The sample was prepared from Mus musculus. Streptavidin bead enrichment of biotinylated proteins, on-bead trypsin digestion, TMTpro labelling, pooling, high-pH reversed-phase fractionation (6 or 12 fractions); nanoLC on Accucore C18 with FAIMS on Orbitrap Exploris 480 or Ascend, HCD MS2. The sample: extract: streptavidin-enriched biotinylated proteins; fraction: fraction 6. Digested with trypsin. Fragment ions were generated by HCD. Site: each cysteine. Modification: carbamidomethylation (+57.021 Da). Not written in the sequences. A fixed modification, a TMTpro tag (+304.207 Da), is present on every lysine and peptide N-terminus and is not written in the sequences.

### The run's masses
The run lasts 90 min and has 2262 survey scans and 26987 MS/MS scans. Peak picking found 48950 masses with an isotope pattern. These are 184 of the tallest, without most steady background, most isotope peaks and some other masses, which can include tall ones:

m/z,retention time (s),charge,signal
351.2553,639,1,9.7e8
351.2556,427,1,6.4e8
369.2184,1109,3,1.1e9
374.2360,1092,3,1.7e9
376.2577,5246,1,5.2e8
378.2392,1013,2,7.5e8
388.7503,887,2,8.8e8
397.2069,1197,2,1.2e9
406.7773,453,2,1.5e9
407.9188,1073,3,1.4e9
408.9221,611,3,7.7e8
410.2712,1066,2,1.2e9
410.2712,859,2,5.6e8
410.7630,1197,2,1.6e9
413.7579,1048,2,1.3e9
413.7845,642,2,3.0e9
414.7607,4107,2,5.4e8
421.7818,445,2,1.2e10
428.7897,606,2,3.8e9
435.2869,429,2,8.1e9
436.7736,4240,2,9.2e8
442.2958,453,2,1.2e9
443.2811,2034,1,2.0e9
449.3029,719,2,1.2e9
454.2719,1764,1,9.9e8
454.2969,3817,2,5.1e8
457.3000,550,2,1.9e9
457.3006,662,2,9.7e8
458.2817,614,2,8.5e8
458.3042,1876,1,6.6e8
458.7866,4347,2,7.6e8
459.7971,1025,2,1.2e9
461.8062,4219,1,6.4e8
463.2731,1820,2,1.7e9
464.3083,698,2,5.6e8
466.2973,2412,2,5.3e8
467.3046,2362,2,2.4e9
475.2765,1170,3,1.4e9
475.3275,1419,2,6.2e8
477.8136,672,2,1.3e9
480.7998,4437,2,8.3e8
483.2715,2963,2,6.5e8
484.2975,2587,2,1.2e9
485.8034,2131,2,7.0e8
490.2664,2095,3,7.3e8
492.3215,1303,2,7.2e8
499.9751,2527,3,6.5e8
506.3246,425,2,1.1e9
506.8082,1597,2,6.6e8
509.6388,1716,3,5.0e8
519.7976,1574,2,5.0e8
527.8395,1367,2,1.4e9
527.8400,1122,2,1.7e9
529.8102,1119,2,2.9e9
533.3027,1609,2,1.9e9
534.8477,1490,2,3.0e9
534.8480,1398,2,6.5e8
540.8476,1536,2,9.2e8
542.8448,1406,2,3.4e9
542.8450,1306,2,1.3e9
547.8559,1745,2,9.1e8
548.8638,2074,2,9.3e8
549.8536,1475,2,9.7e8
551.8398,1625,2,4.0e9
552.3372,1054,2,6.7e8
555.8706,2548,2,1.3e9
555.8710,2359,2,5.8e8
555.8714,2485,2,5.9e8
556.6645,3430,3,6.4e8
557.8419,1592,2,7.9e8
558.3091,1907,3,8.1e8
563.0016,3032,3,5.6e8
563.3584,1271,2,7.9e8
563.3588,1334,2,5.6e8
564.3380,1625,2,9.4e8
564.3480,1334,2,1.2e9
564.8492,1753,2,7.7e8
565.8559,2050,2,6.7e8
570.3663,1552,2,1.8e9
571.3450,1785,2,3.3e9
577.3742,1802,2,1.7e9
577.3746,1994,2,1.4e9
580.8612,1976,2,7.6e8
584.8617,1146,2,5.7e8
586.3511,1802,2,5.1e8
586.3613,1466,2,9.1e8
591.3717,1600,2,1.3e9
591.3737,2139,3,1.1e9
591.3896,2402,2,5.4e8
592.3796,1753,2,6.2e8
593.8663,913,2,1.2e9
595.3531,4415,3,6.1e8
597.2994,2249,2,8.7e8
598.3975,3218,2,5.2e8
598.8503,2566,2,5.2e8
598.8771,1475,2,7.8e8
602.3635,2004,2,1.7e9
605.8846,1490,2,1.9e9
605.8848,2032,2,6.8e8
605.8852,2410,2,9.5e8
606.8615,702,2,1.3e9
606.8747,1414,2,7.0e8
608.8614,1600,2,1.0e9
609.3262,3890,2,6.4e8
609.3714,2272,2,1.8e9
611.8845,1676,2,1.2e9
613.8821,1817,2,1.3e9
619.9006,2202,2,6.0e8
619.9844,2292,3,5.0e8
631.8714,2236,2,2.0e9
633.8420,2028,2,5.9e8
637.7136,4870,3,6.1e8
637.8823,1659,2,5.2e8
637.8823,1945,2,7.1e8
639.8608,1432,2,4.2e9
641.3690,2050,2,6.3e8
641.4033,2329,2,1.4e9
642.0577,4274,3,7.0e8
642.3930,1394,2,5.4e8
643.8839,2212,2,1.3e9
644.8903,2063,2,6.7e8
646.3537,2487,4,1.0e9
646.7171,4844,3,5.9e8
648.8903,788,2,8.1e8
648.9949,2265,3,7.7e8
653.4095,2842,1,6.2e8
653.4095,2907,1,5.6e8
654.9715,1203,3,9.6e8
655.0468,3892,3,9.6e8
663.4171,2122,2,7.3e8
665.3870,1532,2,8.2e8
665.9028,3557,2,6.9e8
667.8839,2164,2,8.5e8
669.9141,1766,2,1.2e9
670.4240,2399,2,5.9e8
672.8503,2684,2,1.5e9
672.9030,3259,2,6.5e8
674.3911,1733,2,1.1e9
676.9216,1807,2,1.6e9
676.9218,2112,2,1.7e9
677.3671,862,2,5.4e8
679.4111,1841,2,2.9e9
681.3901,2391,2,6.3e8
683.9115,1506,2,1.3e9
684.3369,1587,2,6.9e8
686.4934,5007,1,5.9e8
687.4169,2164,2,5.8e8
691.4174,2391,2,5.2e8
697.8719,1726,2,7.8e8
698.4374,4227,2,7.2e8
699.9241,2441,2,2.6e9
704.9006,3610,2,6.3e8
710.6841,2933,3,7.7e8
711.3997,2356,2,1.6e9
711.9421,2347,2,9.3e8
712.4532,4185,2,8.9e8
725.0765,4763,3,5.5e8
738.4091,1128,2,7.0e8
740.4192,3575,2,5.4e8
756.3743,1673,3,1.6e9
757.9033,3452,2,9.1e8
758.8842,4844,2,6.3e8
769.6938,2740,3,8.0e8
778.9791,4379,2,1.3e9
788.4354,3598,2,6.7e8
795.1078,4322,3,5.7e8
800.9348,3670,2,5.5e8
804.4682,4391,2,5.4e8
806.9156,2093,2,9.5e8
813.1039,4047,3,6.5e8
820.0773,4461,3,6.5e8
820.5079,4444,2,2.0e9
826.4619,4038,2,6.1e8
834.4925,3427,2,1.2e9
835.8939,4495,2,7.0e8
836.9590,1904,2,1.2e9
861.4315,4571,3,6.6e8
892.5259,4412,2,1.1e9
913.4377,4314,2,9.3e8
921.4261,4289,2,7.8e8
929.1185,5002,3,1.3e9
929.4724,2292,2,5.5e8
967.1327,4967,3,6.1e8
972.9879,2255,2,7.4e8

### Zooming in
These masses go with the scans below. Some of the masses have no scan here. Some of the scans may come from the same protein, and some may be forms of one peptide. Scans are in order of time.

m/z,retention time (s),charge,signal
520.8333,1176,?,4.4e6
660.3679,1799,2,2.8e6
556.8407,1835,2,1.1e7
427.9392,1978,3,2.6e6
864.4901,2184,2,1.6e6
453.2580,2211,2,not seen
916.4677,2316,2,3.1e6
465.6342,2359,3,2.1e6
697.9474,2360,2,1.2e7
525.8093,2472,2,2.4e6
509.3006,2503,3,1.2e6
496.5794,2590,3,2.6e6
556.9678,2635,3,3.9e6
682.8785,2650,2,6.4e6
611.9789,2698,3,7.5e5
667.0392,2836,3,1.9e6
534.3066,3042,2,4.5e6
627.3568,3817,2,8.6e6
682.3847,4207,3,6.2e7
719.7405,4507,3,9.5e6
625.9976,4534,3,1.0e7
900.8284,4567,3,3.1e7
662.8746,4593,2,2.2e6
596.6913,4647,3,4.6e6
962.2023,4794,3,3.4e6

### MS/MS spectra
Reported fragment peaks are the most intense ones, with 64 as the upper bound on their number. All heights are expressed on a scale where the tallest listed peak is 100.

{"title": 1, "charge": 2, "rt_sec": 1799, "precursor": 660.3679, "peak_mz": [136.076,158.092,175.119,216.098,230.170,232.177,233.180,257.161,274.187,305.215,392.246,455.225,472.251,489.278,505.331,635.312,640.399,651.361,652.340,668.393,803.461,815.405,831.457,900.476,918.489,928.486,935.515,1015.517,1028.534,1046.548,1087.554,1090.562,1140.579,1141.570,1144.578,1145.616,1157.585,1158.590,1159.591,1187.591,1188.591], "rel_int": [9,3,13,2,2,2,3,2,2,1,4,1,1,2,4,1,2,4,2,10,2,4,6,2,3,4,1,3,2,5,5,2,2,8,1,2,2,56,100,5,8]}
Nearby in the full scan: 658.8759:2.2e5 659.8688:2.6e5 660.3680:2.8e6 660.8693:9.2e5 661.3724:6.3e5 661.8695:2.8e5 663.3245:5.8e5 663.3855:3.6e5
Potential peptides:
1) SLYYNISR: 99%
Assigned peaks: 136.076 is immonium Y, 158.092 is y1-NH3, 175.119 is y1, 305.215 is whole tag, 392.246 is b1, 472.251 is y4-NH3, 489.278 is y4, 505.331 is b2, 635.312 is y5-NH3, 640.399 is a3, 651.361 is p-H2O++, 652.340 is y5, 668.393 is b3, 803.461 is a4, 815.405 is y6, 831.457 is b4, 928.486 is y7, 1145.616 is b7

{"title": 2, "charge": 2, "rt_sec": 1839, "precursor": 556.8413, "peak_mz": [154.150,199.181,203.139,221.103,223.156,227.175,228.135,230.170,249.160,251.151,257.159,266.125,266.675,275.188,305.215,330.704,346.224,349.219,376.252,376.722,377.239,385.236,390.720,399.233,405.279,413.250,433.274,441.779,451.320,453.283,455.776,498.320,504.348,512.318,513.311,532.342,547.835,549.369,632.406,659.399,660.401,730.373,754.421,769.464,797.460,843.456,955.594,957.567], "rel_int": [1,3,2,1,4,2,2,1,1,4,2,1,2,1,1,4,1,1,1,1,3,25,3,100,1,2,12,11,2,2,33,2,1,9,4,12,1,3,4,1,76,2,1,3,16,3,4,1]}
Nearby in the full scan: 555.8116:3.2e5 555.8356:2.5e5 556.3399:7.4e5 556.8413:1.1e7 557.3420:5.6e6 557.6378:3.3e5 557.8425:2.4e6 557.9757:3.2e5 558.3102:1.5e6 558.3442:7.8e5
Potential peptides:
1) QVQHILA: 98%
Assigned peaks: 199.181 is IL-CO internal, 203.139 is y2, 223.156 is HI-CO internal, 227.175 is IL internal, 228.135 is VQ internal, 251.151 is HI internal, 266.125 is QH internal, 305.215 is whole tag, 390.720 is b4-NH3++, 399.233 is b4++, 405.279 is a1, 433.274 is b1, 453.283 is y4, 455.776 is b5++, 504.348 is a2, 512.318 is b6++, 532.342 is b2, 547.835 is p-H2O++, 632.406 is a3, 660.401 is b3, 769.464 is a4, 797.460 is b4

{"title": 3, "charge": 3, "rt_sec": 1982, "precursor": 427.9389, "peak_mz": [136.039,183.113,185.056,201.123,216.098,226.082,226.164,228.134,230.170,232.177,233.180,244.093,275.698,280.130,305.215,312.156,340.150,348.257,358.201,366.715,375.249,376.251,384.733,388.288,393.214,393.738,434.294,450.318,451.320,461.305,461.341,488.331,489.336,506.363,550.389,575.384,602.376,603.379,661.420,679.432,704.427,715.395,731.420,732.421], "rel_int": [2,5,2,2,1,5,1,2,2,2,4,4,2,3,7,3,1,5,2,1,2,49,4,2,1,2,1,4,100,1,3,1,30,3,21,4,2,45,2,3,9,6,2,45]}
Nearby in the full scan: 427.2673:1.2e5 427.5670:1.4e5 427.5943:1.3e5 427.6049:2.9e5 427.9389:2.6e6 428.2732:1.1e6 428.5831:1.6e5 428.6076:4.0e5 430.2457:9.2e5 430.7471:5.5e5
Potential peptides:
1) AIADGVK: 65%
2) none of these: 35%
Assigned peaks: 226.164 is y1++, 244.093 is ADG internal, 275.698 is y2++, 305.215 is whole tag, 348.257 is a1, 376.251 is b1, 434.294 is y1-NH3, 451.320 is y1, 461.341 is a2, 489.336 is b2, 550.389 is y2, 704.427 is y4-H2O, 732.421 is b5

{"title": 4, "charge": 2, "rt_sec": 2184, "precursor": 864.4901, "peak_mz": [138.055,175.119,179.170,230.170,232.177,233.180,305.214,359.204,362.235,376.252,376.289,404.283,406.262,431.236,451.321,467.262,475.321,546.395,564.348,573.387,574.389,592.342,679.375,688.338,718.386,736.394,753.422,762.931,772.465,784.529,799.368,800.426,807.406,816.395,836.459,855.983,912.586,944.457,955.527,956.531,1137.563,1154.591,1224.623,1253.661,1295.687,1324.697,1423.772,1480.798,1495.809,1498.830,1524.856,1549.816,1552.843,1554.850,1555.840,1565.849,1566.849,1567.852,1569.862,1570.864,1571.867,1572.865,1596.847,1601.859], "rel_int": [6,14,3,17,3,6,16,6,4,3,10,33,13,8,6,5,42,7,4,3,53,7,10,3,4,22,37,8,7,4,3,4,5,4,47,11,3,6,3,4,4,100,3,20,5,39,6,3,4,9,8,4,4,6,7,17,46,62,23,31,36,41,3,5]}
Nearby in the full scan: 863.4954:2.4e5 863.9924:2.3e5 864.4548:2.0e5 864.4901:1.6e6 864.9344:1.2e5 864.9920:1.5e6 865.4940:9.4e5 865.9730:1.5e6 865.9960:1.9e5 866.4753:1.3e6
Potential peptides:
1) VAVPLQQGAEQQR: 99%
Assigned peaks: 175.119 is y1, 305.214 is whole tag, 376.289 is a1, 404.283 is b1, 431.236 is y3, 467.262 is PLQQ internal, 475.321 is b2, 546.395 is a3, 574.389 is b3, 688.338 is y6, 784.529 is b5, 799.368 is y7-NH3, 816.395 is y7, 855.983 is p-NH3++, 912.586 is b6, 944.457 is y8, 1137.563 is y10-NH3, 1154.591 is y10, 1253.661 is y11, 1324.697 is y12

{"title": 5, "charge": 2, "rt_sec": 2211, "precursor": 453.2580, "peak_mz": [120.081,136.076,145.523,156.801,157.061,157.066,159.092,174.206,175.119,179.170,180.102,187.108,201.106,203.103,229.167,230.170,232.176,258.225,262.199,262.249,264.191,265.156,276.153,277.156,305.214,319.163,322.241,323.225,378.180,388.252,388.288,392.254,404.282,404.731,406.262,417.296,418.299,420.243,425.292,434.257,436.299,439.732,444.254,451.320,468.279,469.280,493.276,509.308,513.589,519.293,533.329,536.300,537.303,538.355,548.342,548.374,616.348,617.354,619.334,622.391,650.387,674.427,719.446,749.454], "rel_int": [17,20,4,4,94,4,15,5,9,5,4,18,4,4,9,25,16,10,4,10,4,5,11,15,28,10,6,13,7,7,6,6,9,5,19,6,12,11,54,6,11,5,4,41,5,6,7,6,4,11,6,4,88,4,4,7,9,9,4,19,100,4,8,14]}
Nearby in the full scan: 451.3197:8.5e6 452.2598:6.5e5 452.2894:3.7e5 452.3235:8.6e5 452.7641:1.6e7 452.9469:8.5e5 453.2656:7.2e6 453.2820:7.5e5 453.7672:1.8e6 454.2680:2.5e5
Potential peptides: not identified

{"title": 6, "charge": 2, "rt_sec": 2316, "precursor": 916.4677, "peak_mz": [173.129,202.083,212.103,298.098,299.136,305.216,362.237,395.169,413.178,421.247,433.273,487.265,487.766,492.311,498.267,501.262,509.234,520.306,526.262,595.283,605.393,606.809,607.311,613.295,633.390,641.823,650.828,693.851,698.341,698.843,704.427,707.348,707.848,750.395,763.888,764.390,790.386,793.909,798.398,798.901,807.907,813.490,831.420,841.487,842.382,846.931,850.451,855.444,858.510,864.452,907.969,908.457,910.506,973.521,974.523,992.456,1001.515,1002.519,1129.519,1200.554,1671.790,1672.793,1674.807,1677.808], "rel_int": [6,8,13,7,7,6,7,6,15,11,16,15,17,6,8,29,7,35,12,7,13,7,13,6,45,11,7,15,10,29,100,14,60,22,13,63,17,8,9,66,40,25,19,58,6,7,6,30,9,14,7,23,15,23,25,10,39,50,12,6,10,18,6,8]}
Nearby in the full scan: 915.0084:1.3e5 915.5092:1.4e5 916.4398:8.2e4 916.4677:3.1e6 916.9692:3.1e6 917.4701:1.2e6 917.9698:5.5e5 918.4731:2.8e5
Potential peptides:
1) GASIAHCPNSNLSLS: 99%
Assigned peaks: 202.083 is NS internal, 212.103 is PN internal, 298.098 is HC internal, 299.136 is PNS internal, 305.216 is whole tag, 362.237 is b1, 413.178 is PNSN internal, 433.273 is b2, 492.311 is a3, 501.262 is b7++, 520.306 is b3, 526.262 is PNSNL internal, 605.393 is a4, 606.809 is b9++, 613.295 is PNSNLS internal, 633.390 is b4, 698.341 is b11-H2O++, 704.427 is b5, 707.348 is b11++, 763.888 is b12++, 798.398 is b13-H2O++, 813.490 is a6, 831.420 is y8, 841.487 is b6, 973.521 is a7, 974.523 is a7 isotope, 1001.515 is b7

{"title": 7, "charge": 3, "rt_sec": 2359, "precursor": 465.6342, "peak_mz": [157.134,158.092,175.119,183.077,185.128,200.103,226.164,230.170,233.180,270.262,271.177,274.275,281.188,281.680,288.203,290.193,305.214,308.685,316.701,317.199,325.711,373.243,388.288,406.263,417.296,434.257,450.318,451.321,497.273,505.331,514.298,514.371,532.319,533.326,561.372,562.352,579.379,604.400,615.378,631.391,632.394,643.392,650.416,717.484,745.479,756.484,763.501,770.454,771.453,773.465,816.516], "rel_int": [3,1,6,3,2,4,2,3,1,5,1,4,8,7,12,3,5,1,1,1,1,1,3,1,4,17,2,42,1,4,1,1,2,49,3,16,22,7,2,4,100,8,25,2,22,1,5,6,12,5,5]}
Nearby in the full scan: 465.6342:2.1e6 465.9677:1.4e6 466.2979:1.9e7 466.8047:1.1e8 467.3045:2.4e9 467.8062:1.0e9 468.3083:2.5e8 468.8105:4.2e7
Potential peptides:
1) EVVIAQK: 99%
Assigned peaks: 157.134 is IA-CO internal, 185.128 is IA internal, 200.103 is AQ internal, 226.164 is y1++, 281.680 is y2-NH3++, 290.193 is y2++, 305.214 is whole tag, 317.199 is y3-NH3++, 325.711 is y3++, 406.263 is a1, 434.257 is b1, 451.321 is y1, 505.331 is a2, 533.326 is b2, 561.372 is y2-H2O, 562.352 is y2-NH3, 579.379 is y2, 604.400 is a3, 632.394 is b3, 650.416 is y3, 717.484 is a4, 745.479 is b4, 763.501 is y4, 816.516 is b5

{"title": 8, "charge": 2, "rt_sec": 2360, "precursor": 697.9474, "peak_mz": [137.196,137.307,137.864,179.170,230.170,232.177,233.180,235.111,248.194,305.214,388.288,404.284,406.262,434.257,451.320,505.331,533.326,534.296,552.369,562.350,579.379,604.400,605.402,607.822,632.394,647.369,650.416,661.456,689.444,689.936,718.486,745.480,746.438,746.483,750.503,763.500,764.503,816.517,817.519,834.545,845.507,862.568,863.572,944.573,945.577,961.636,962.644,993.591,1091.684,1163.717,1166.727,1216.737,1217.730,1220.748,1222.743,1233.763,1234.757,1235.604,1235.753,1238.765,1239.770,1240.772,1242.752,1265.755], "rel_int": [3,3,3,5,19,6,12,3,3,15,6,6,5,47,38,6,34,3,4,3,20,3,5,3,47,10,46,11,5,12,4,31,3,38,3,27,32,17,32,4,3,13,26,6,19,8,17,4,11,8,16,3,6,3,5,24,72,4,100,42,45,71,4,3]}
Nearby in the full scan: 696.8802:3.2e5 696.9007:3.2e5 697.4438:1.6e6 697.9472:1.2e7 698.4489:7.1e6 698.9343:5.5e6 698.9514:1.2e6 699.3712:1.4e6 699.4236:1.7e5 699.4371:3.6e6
The same neutral mass as scan 7, in a different charge state and at about the same time. Recurring here: scan 7's b2, b3, b4, b5, y1, y2, y3 and y4.
Potential peptides:
1) EVVIAQK: 99%
Assigned peaks: 305.214 is whole tag, 406.262 is a1, 434.257 is b1, 451.320 is y1, 505.331 is a2, 533.326 is b2, 562.350 is y2-NH3, 579.379 is y2, 604.400 is a3, 632.394 is b3, 650.416 is y3, 745.480 is b4, 763.500 is y4, 816.517 is b5, 862.568 is y5, 944.573 is b6, 961.636 is y6

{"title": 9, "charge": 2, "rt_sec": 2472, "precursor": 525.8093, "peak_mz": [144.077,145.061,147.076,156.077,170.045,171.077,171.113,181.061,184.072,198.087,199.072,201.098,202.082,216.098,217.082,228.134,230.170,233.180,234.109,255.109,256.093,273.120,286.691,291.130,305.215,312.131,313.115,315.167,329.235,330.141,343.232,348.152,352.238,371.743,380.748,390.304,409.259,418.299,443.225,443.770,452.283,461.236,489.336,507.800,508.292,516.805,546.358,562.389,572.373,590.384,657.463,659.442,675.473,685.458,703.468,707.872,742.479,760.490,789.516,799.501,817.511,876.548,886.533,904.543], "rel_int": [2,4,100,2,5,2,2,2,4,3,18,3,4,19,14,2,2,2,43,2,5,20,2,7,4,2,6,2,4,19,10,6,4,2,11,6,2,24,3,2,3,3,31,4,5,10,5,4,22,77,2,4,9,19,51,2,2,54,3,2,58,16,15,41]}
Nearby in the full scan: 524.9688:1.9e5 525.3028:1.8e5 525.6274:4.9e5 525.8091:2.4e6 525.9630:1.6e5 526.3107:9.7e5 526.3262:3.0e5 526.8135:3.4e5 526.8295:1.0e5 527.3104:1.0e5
Potential peptides:
1) LATLGGSQ: 99%
Assigned peaks: 145.061 is GS internal, 147.076 is y1, 171.113 is LG internal, 184.072 is GGS-H2O internal, 202.082 is GGS internal, 216.098 is y2-H2O, 217.082 is y2-NH3, 228.134 is LGG internal, 234.109 is y2, 273.120 is y3-H2O, 291.130 is y3, 305.215 is whole tag, 315.167 is LGGS internal, 330.141 is y4-H2O, 348.152 is y4, 390.304 is a1, 418.299 is b1, 443.225 is y5-H2O, 461.236 is y5, 489.336 is b2, 516.805 is p-H2O++, 562.389 is a3, 572.373 is b3-H2O, 590.384 is b3, 675.473 is a4, 685.458 is b4-H2O, 703.468 is b4, 742.479 is b5-H2O, 760.490 is b5, 789.516 is a6, 799.501 is b6-H2O, 817.511 is b6, 876.548 is a7, 886.533 is b7-H2O, 904.543 is b7

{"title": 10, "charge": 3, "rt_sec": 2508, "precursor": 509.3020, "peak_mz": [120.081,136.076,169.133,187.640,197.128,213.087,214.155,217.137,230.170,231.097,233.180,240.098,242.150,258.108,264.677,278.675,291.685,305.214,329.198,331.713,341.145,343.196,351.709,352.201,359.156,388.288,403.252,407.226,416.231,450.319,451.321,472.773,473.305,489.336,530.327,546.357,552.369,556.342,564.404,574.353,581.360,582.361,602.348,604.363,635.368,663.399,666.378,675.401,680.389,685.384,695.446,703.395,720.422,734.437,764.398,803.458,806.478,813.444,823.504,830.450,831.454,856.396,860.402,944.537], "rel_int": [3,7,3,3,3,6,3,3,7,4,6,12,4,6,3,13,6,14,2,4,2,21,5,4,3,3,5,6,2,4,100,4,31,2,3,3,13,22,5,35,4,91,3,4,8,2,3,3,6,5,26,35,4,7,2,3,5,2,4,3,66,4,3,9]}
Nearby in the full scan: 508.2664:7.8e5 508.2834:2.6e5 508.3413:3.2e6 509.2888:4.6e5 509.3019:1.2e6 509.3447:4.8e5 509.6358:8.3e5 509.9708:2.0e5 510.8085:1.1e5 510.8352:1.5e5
Potential peptides:
1) PATEQLMK: 99%
Assigned peaks: 213.087 is TE-H2O internal, 214.155 is QL-CO internal, 231.097 is TE internal, 240.098 is EQ-H2O internal, 242.150 is QL internal, 258.108 is EQ internal, 291.685 is y2++, 305.214 is whole tag, 341.145 is TEQ-H2O internal, 359.156 is TEQ internal, 451.321 is y1, 473.305 is b2, 546.357 is a3, 556.342 is b3-H2O, 574.353 is b3, 582.361 is y2, 675.401 is a4, 685.384 is b4-H2O, 695.446 is y3, 703.395 is b4, 803.458 is a5, 806.478 is y4-NH3, 813.444 is b5-H2O, 823.504 is y4, 831.454 is b5, 944.537 is b6

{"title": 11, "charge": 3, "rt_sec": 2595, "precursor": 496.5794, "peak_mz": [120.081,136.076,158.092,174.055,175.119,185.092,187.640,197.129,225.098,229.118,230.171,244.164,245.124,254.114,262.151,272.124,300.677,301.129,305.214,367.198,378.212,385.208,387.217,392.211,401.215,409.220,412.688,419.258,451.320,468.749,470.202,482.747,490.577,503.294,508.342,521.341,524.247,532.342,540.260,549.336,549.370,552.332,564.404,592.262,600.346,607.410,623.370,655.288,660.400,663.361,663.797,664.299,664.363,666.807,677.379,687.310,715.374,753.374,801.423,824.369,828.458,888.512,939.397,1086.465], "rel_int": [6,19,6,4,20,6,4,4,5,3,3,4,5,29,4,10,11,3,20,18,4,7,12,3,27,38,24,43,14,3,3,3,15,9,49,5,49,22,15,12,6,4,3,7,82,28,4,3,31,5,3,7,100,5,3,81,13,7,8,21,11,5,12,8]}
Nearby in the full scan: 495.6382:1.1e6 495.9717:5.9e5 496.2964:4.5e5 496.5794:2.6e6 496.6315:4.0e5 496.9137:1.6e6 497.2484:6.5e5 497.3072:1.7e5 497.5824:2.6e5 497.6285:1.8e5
Potential peptides:
1) PFDHYDFSR: 99%
Assigned peaks: 120.081 is immonium F, 136.076 is immonium Y, 158.092 is y1-NH3, 175.119 is y1, 245.124 is y2-NH3, 254.114 is y4-NH3++, 262.151 is y2, 301.129 is HY internal, 305.214 is whole tag, 392.211 is b4-H2O++, 401.215 is b4++, 409.220 is y3, 412.688 is y6++, 470.202 is y7++, 482.747 is b5++, 490.577 is p-H2O+++, 521.341 is a2, 524.247 is y4, 540.260 is b6++, 549.336 is b2, 664.363 is b3, 687.310 is y5, 801.423 is b4, 824.369 is y6, 939.397 is y7, 1086.465 is y8

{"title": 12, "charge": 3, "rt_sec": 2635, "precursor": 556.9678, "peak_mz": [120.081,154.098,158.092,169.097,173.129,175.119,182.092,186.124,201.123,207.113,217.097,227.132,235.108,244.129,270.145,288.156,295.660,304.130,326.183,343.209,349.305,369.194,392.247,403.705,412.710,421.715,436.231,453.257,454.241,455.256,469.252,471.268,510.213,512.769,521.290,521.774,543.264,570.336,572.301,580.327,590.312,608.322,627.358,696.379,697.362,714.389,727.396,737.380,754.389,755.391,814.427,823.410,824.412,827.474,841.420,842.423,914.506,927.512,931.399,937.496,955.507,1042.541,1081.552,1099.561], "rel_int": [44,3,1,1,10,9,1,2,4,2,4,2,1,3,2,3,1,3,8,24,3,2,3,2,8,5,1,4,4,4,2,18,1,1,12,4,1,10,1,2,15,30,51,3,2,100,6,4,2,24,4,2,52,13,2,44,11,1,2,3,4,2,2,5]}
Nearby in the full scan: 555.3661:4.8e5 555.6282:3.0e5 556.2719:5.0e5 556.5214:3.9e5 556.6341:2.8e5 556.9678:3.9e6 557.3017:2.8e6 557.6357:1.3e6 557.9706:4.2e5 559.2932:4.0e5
Potential peptides:
1) SESFSISGVQPAR: 99%
Assigned peaks: 120.081 is immonium F, 158.092 is y1-NH3, 169.097 is PA internal, 173.129 is SI-CO internal, 175.119 is y1, 201.123 is SI internal, 207.113 is SF-CO internal, 217.097 is SF-H2O internal, 235.108 is SF internal, 244.129 is SGV internal, 270.145 is SIS-H2O internal, 288.156 is SIS internal, 326.183 is y3-NH3, 343.209 is y3, 392.247 is b1, 453.257 is y4-H2O, 454.241 is y4-NH3, 471.268 is y4, 521.290 is b2, 570.336 is y5, 580.327 is a3, 590.312 is b3-H2O, 608.322 is b3, 627.358 is y6, 696.379 is y7-H2O, 697.362 is y7-NH3, 714.389 is y7, 727.396 is a4, 737.380 is b4-H2O, 755.391 is b4, 814.427 is a5, 824.412 is b5-H2O, 827.474 is y8, 842.423 is b5, 914.506 is y9, 927.512 is a6, 937.496 is b6-H2O, 955.507 is b6, 1042.541 is b7, 1081.552 is b8-H2O, 1099.561 is b8

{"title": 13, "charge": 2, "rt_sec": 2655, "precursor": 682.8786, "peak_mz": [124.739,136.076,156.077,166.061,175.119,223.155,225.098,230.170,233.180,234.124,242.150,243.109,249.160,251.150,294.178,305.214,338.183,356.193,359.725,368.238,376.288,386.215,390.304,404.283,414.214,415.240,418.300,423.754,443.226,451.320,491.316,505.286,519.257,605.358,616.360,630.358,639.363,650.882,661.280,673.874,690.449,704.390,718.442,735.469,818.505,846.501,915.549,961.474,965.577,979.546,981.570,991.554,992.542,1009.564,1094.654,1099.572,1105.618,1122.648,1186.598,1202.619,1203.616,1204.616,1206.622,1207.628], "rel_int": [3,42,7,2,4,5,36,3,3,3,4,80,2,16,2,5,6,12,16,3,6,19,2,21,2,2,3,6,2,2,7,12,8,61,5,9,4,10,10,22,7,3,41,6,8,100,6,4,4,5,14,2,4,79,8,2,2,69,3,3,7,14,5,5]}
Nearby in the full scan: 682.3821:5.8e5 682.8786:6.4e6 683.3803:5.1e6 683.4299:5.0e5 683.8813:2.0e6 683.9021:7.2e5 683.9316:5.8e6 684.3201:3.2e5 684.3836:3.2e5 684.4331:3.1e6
Potential peptides:
1) VSNLQYLHS: 99%
Assigned peaks: 136.076 is immonium Y, 223.155 is LH-CO internal, 225.098 is y2-H2O, 242.150 is LQ internal, 243.109 is y2, 251.150 is LH internal, 305.214 is whole tag, 338.183 is y3-H2O, 356.193 is y3, 376.288 is a1, 404.283 is b1, 414.214 is YLH internal, 443.226 is SNLQ internal, 491.316 is b2, 519.257 is y4, 605.358 is b3, 630.358 is b8++, 673.874 is p-H2O++, 690.449 is a4, 718.442 is b4, 818.505 is a5, 846.501 is b5, 961.474 is y8, 981.570 is a6, 991.554 is b6-H2O, 992.542 is b6-NH3, 1009.564 is b6, 1094.654 is a7, 1105.618 is b7-NH3, 1122.648 is b7

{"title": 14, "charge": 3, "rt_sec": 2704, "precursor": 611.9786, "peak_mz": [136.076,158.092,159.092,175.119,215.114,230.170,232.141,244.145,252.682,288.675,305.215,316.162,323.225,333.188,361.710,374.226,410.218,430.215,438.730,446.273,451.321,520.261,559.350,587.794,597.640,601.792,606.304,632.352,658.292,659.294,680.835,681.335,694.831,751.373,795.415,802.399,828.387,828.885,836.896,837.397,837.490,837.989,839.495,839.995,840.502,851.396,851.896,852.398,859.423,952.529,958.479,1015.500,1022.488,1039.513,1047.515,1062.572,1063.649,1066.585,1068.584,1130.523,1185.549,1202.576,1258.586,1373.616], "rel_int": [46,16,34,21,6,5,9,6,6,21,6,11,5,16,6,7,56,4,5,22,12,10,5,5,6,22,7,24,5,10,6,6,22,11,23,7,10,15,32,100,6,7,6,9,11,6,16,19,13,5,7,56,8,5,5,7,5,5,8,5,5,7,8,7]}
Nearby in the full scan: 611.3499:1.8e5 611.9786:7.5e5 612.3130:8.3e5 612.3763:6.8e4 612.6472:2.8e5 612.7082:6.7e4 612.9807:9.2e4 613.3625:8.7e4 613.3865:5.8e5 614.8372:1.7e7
Potential peptides:
1) RDQDGYYWITGR: 99%
Assigned peaks: 136.076 is immonium Y, 158.092 is y1-NH3, 159.092 is immonium W, 175.119 is y1, 215.114 is y2-NH3, 232.141 is y2, 288.675 is b2++, 305.215 is whole tag, 316.162 is y3-NH3, 333.188 is y3, 410.218 is b4++, 430.215 is b5-NH3++, 438.730 is b5++, 446.273 is y4, 520.261 is b6++, 601.792 is b7++, 606.304 is p-NH3+++, 632.352 is y5, 694.831 is b8++, 751.373 is b9++, 795.415 is y6, 802.399 is b4-NH3, 859.423 is b5-NH3, 958.479 is y7, 1015.500 is y8, 1022.488 is b6-NH3, 1039.513 is b6, 1130.523 is y9, 1185.549 is b7-NH3, 1202.576 is b7, 1258.586 is y10, 1373.616 is y11

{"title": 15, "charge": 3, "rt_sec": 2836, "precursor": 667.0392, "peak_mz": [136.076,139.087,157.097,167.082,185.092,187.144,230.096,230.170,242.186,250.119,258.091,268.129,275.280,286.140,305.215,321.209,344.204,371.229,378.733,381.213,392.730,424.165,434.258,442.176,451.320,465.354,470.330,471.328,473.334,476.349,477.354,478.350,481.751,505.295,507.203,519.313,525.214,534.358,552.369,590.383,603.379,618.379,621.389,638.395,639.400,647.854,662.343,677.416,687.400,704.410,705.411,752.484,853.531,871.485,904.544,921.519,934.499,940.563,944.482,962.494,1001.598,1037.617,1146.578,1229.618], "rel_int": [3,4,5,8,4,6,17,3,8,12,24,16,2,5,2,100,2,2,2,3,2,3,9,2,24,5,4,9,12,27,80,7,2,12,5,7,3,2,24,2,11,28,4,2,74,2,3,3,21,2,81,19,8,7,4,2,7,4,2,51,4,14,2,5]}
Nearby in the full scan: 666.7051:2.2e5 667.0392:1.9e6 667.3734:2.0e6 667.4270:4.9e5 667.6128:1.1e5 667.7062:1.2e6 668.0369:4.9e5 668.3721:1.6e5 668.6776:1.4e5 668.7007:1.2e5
Potential peptides:
1) EALSPCPSTISTK: 99%
Assigned peaks: 157.097 is SP-CO internal, 167.082 is SP-H2O internal, 185.092 is SP internal, 230.096 is PC-CO internal, 258.091 is PC internal, 268.129 is PST-H2O internal, 286.140 is PST internal, 305.215 is whole tag, 434.258 is b1, 442.176 is SPCP internal, 451.320 is y1, 505.295 is b2, 519.313 is y7++, 534.358 is y2-H2O, 552.369 is y2, 590.383 is a3, 618.379 is b3, 621.389 is y3-H2O, 639.400 is y3, 647.854 is y9++, 677.416 is a4, 687.400 is b4-H2O, 705.411 is b4, 752.484 is y4, 853.531 is y5, 934.499 is a6, 940.563 is y6, 944.482 is b6-H2O, 962.494 is b6, 1037.617 is y7, 1146.578 is b8, 1229.618 is b9-H2O

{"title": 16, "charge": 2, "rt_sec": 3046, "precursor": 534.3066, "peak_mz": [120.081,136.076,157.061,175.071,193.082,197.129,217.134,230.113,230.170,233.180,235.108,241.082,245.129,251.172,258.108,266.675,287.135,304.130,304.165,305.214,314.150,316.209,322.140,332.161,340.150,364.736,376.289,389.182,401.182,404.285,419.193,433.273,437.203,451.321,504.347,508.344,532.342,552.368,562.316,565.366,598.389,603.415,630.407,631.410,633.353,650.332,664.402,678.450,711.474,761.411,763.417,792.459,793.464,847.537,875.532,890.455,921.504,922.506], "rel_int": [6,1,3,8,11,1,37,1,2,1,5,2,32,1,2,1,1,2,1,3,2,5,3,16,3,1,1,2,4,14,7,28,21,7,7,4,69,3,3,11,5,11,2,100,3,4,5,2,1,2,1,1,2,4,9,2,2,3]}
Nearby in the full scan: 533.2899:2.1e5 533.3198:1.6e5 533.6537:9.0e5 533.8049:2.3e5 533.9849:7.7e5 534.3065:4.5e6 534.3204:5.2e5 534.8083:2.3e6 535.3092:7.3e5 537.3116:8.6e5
Potential peptides:
1) QVVPFSS: 95%
Assigned peaks: 120.081 is immonium F, 175.071 is y2-H2O, 193.082 is y2, 197.129 is VP internal, 217.134 is PF-CO internal, 235.108 is FS internal, 245.129 is PF internal, 305.214 is whole tag, 314.150 is PFS-H2O internal, 322.140 is y3-H2O, 332.161 is PFS internal, 340.150 is y3, 419.193 is y4-H2O, 433.273 is b1, 437.203 is y4, 504.347 is a2, 532.342 is b2, 603.415 is a3, 631.410 is b3, 847.537 is a5, 875.532 is b5

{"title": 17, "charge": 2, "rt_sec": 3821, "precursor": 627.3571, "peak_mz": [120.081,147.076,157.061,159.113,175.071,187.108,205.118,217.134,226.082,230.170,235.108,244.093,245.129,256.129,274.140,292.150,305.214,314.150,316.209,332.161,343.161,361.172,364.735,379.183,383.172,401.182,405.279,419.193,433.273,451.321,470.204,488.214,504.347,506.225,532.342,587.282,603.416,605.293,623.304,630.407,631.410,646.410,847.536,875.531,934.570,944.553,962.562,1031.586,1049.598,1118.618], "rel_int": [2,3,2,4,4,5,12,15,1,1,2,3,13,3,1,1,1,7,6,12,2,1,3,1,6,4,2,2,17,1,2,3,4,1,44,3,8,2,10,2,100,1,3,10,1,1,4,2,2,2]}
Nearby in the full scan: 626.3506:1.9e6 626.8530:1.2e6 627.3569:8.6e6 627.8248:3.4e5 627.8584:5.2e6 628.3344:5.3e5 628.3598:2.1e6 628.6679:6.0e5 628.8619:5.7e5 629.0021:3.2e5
Relative to scan 16, the neutral mass is about 186.10 Da heavier. Recurring here: scan 16's b1, b2, b3 and b5. Shifted by that mass: scan 16's y2 to 379.183 (y4 here), y4 to 623.304 (y6 here).
Potential peptides:
1) QVVPFSSSV: 99%
Assigned peaks: 120.081 is immonium F, 147.076 is SS-CO internal, 157.061 is SS-H2O internal, 175.071 is SS internal, 187.108 is y2-H2O, 205.118 is y2, 217.134 is PF-CO internal, 235.108 is FS internal, 245.129 is PF internal, 274.140 is y3-H2O, 292.150 is y3, 305.214 is whole tag, 314.150 is PFS-H2O internal, 332.161 is PFS internal, 361.172 is y4-H2O, 379.183 is y4, 405.279 is a1, 419.193 is PFSS internal, 433.273 is b1, 504.347 is a2, 506.225 is PFSSS internal, 532.342 is b2, 603.416 is a3, 605.293 is y6-H2O, 623.304 is y6, 631.410 is b3, 847.536 is a5, 875.531 is b5, 934.570 is a6, 944.553 is b6-H2O, 962.562 is b6, 1031.586 is b7-H2O, 1049.598 is b7, 1118.618 is b8-H2O

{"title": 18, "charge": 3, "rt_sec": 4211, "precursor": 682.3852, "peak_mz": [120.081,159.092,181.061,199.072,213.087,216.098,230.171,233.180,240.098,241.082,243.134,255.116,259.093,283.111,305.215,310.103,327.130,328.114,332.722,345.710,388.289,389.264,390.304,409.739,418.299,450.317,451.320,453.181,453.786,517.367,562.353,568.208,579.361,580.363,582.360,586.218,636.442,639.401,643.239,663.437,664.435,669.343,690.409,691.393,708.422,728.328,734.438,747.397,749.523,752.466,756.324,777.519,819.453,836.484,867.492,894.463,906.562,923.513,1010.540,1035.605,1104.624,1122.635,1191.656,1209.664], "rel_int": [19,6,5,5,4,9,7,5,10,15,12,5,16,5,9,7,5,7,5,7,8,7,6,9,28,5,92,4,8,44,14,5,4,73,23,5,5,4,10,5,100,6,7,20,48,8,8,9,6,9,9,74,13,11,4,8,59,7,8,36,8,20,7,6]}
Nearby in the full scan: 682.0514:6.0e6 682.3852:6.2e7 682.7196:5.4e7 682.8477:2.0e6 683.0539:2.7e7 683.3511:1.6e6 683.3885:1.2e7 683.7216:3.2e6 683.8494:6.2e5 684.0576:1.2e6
Potential peptides:
1) IVFLEESSQQEK: 99%
Assigned peaks: 120.081 is immonium F, 216.098 is SQ internal, 241.082 is EE-H2O internal, 243.134 is LE internal, 259.093 is EE internal, 305.215 is whole tag, 345.710 is y3-H2O++, 390.304 is a1, 409.739 is y4-H2O++, 418.299 is b1, 451.320 is y1, 517.367 is b2, 562.353 is y2-H2O, 580.363 is y2, 636.442 is a3, 664.435 is b3, 690.409 is y3-H2O, 691.393 is y3-NH3, 708.422 is y3, 749.523 is a4, 777.519 is b4, 819.453 is y4-NH3, 836.484 is y4, 906.562 is b5, 923.513 is y5, 1010.540 is y6, 1035.605 is b6, 1104.624 is b7-H2O, 1122.635 is b7, 1191.656 is b8-H2O, 1209.664 is b8

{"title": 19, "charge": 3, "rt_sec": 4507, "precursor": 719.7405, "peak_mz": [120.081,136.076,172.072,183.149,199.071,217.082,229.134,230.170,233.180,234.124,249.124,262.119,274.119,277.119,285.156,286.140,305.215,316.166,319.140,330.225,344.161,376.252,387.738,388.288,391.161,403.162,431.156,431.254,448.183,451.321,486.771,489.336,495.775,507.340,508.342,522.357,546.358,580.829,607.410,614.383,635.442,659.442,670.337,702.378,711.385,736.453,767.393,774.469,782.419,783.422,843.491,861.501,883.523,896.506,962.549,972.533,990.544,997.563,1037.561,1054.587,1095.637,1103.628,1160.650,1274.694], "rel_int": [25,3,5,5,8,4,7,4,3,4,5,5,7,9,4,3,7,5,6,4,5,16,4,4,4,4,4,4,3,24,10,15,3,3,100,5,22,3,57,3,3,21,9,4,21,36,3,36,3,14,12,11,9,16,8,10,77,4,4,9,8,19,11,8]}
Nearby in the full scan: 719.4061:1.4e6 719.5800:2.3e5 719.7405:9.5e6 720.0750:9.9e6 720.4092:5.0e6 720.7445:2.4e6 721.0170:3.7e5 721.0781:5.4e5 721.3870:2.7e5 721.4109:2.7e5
Potential peptides:
1) ALGLDSEIGNFEVGK: 99%
Assigned peaks: 120.081 is immonium F, 172.072 is GN internal, 199.071 is SE-H2O internal, 217.082 is SE internal, 234.124 is NF-CO internal, 249.124 is FE-CO internal, 262.119 is NF internal, 277.119 is FE internal, 285.156 is IGN internal, 286.140 is GLD internal, 305.215 is whole tag, 319.140 is GNF internal, 376.252 is b1, 391.161 is NFE internal, 448.183 is GNFE internal, 451.321 is y1, 489.336 is b2, 508.342 is y2, 546.358 is b3, 607.410 is y3, 659.442 is b4, 736.453 is y4, 774.469 is b5, 843.491 is b6-H2O, 861.501 is b6, 883.523 is y5, 962.549 is a7, 972.533 is b7-H2O, 990.544 is b7, 997.563 is y6, 1037.561 is y7-NH3, 1054.587 is y7, 1103.628 is b8, 1160.650 is b9, 1274.694 is b10

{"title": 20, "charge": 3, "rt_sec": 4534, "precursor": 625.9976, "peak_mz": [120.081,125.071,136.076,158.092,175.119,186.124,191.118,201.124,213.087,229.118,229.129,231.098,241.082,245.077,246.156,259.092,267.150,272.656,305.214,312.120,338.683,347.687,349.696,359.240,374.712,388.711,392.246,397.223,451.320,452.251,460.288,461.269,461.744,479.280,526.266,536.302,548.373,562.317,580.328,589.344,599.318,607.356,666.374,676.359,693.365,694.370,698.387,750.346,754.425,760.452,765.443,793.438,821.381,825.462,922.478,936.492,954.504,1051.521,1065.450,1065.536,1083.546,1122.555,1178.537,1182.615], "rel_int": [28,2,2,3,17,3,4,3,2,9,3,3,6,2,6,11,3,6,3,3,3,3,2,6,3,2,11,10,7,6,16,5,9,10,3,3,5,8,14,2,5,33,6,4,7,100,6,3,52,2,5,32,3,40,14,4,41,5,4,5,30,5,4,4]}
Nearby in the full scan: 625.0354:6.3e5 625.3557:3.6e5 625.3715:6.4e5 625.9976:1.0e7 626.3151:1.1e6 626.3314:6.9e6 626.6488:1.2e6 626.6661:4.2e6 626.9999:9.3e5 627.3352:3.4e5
Potential peptides:
1) SSTNVEEAFFTLAR: 99%
Assigned peaks: 120.081 is immonium F, 158.092 is y1-NH3, 175.119 is y1, 201.124 is VE-CO internal, 229.118 is VE internal, 229.129 is y2-NH3, 231.098 is EE-CO internal, 241.082 is EE-H2O internal, 246.156 is y2, 259.092 is EE internal, 305.214 is whole tag, 359.240 is y3, 392.246 is b1, 460.288 is y4, 461.269 is b2-H2O, 479.280 is b2, 562.317 is b3-H2O, 580.328 is b3, 589.344 is y5-H2O, 607.356 is y5, 666.374 is a4, 676.359 is b4-H2O, 694.370 is b4, 754.425 is y6, 765.443 is a5, 793.438 is b5, 825.462 is y7, 922.478 is b6, 936.492 is y8-H2O, 954.504 is y8, 1051.521 is b7, 1065.536 is y9-H2O, 1083.546 is y9, 1122.555 is b8, 1182.615 is y10

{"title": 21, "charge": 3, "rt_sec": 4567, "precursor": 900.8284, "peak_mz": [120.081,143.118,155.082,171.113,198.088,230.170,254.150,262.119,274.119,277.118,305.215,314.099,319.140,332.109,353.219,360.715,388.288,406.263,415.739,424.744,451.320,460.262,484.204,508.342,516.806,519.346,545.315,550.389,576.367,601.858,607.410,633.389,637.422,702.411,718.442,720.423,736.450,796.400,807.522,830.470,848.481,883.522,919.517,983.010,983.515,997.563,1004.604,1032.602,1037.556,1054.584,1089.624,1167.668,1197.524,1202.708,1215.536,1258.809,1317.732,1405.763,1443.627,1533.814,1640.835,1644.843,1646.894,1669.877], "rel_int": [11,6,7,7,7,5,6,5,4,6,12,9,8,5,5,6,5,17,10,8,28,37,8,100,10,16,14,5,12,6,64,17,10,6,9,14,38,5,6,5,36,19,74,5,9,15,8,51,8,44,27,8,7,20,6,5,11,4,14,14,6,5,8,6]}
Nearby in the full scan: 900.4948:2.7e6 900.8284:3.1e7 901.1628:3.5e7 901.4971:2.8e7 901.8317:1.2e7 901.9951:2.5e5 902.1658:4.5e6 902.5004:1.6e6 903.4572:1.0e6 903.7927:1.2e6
Relative to scan 19, the neutral mass is about 543.26 Da heavier. Shared peaks include scan 19's y1, y2, y3, y4, y5, y6 and y7. Shifted by that mass: that scan's b1 to 919.517 (b7 here), b2 to 1032.602 (b8 here), b3 to 1089.624 (b9 here), b4 to 1202.708 (b10 here), b5 to 1317.732 (b11 here).
Potential peptides:
1) TLGGSQALGLDSEIGNFEVGK: 99%
Assigned peaks: 120.081 is immonium F, 143.118 is LG-CO internal, 171.113 is LG internal, 262.119 is NF internal, 277.118 is FE internal, 305.215 is whole tag, 314.099 is DSE-H2O internal, 319.140 is GNF internal, 332.109 is DSE internal, 406.263 is b1, 451.320 is y1, 508.342 is y2, 519.346 is b2, 576.367 is b3, 607.410 is y3, 633.389 is b4, 702.411 is b5-H2O, 718.442 is y4-H2O, 720.423 is b5, 736.450 is y4, 830.470 is b6-H2O, 848.481 is b6, 883.522 is y5, 919.517 is b7, 997.563 is y6, 1004.604 is a8, 1032.602 is b8, 1037.556 is y7-NH3, 1054.584 is y7, 1089.624 is b9, 1167.668 is y8, 1202.708 is b10, 1317.732 is b11, 1533.814 is b13, 1646.894 is b14

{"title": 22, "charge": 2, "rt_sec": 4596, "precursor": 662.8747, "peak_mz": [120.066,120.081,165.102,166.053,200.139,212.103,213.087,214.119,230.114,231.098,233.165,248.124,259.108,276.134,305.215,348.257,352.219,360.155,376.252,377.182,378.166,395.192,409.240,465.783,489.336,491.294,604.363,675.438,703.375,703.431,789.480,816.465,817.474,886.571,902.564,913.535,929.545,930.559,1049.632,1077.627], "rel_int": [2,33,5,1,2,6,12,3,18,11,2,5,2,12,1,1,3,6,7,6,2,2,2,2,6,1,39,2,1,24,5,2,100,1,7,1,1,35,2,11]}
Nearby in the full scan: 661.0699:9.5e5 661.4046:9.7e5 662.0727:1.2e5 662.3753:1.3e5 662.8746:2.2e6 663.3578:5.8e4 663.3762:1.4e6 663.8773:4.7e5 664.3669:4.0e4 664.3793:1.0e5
Potential peptides:
1) ALDVNIFQT: 99%
Assigned peaks: 120.066 is y1, 120.081 is immonium F, 214.119 is VN internal, 230.114 is y2-H2O, 231.098 is y2-NH3, 248.124 is y2, 276.134 is FQ internal, 305.215 is whole tag, 348.257 is a1, 376.252 is b1, 377.182 is y3-H2O, 378.166 is y3-NH3, 395.192 is y3, 489.336 is b2, 604.363 is b3, 675.438 is a4, 703.375 is y6-H2O, 703.431 is b4, 789.480 is a5, 817.474 is b5, 902.564 is a6, 913.535 is b6-NH3, 930.559 is b6, 1049.632 is a7, 1077.627 is b7

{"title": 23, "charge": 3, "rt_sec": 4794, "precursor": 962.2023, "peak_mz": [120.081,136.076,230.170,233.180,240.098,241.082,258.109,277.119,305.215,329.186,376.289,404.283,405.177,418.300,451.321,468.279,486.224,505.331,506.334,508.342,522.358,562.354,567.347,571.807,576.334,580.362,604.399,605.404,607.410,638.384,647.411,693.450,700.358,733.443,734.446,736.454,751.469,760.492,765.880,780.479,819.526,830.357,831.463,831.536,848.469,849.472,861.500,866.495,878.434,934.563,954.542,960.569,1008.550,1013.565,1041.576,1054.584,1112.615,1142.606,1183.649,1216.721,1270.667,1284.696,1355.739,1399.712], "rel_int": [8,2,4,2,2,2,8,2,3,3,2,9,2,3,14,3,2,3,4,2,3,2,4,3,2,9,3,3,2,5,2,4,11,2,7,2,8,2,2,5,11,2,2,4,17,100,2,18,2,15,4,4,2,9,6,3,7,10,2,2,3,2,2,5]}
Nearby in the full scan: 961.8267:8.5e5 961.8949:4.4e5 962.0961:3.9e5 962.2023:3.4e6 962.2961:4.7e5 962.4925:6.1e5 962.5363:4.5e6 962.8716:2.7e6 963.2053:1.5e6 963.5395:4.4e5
Compared with scan 21, the neutral mass is about 184.12 Da heavier. The peaks in common include that scan's y1, y2, y3, y4 and y7. Shifted by that mass: that scan's b3 to 760.492 (b5 here), b8 to 1216.721 (b10 here).
Potential peptides:
1) LATLGGSQALGLDSEIGNFEVGK: 90%
Assigned peaks: 120.081 is immonium F, 305.215 is whole tag, 418.300 is b1, 451.321 is y1, 508.342 is y2, 607.410 is y3, 736.454 is y4, 760.492 is b5, 866.495 is y5-NH3, 1054.584 is y7, 1216.721 is b10

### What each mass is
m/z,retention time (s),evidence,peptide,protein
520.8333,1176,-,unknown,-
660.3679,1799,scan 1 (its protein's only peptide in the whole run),SLYYNISR,Ptprt (rests on one peptide)
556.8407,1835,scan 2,QVQHILA,Sec31a (or a close relative)
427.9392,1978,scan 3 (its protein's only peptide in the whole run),AIADGVK (uncertain),"Uroc1, if the peptide is right (rests on one peptide)"
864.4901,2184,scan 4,VAVPLQQGAEQQR,Sec31a
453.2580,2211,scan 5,unknown,-
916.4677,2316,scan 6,GASIAHCPNSNLSLS,Gda
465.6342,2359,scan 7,EVVIAQK,Sec31a
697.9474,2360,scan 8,EVVIAQK,Sec31a
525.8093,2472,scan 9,LATLGGSQ,Gda
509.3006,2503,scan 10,PATEQLMK,Tnik
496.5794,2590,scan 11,PFDHYDFSR,Camsap2
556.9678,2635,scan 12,SESFSISGVQPAR,Tnik
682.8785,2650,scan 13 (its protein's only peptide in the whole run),VSNLQYLHS,Srp68 (rests on one peptide)
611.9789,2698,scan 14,RDQDGYYWITGR,Acss2
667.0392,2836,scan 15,EALSPCPSTISTK,Camsap2
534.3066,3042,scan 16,QVVPFSS,Gda
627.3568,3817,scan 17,QVVPFSSSV,Gda
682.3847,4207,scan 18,IVFLEESSQQEK,Gda
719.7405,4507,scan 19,ALGLDSEIGNFEVGK,Gda
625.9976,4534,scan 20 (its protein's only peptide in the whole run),SSTNVEEAFFTLAR,Rab8b (rests on one peptide)
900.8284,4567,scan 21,TLGGSQALGLDSEIGNFEVGK,Gda
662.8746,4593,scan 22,ALDVNIFQT,Sec31a
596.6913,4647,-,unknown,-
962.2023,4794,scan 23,LATLGGSQALGLDSEIGNFEVGK,Gda

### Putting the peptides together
- Scans 2, 4, 7, 8 and 22: 4 peptides of Protein transport protein Sec31A (Sec31a, Q3UPL0). These scans cover residues 112-118, 127-135, 179-185 and 410-422 of its 1230 residues. 1 of the peptides could also come from a close relative.
- Scans 6, 9, 16, 17, 18, 19, 21 and 23: 8 peptides of Guanine deaminase (Gda, Q9R111). These scans cover residues 42-53, 295-309, 371-393 and 446-454 of its 454 residues.
- Scans 10 and 12: 2 peptides of Traf2 and NCK-interacting protein kinase (Tnik, P83510). These scans cover residues 278-285 and 539-551 of its 1323 residues.
- Scans 11 and 15: 2 peptides of Calmodulin-regulated spectrin-associated protein 2 (Camsap2, Q8C1B1). These scans cover residues 21-29 and 644-656 of its 1461 residues.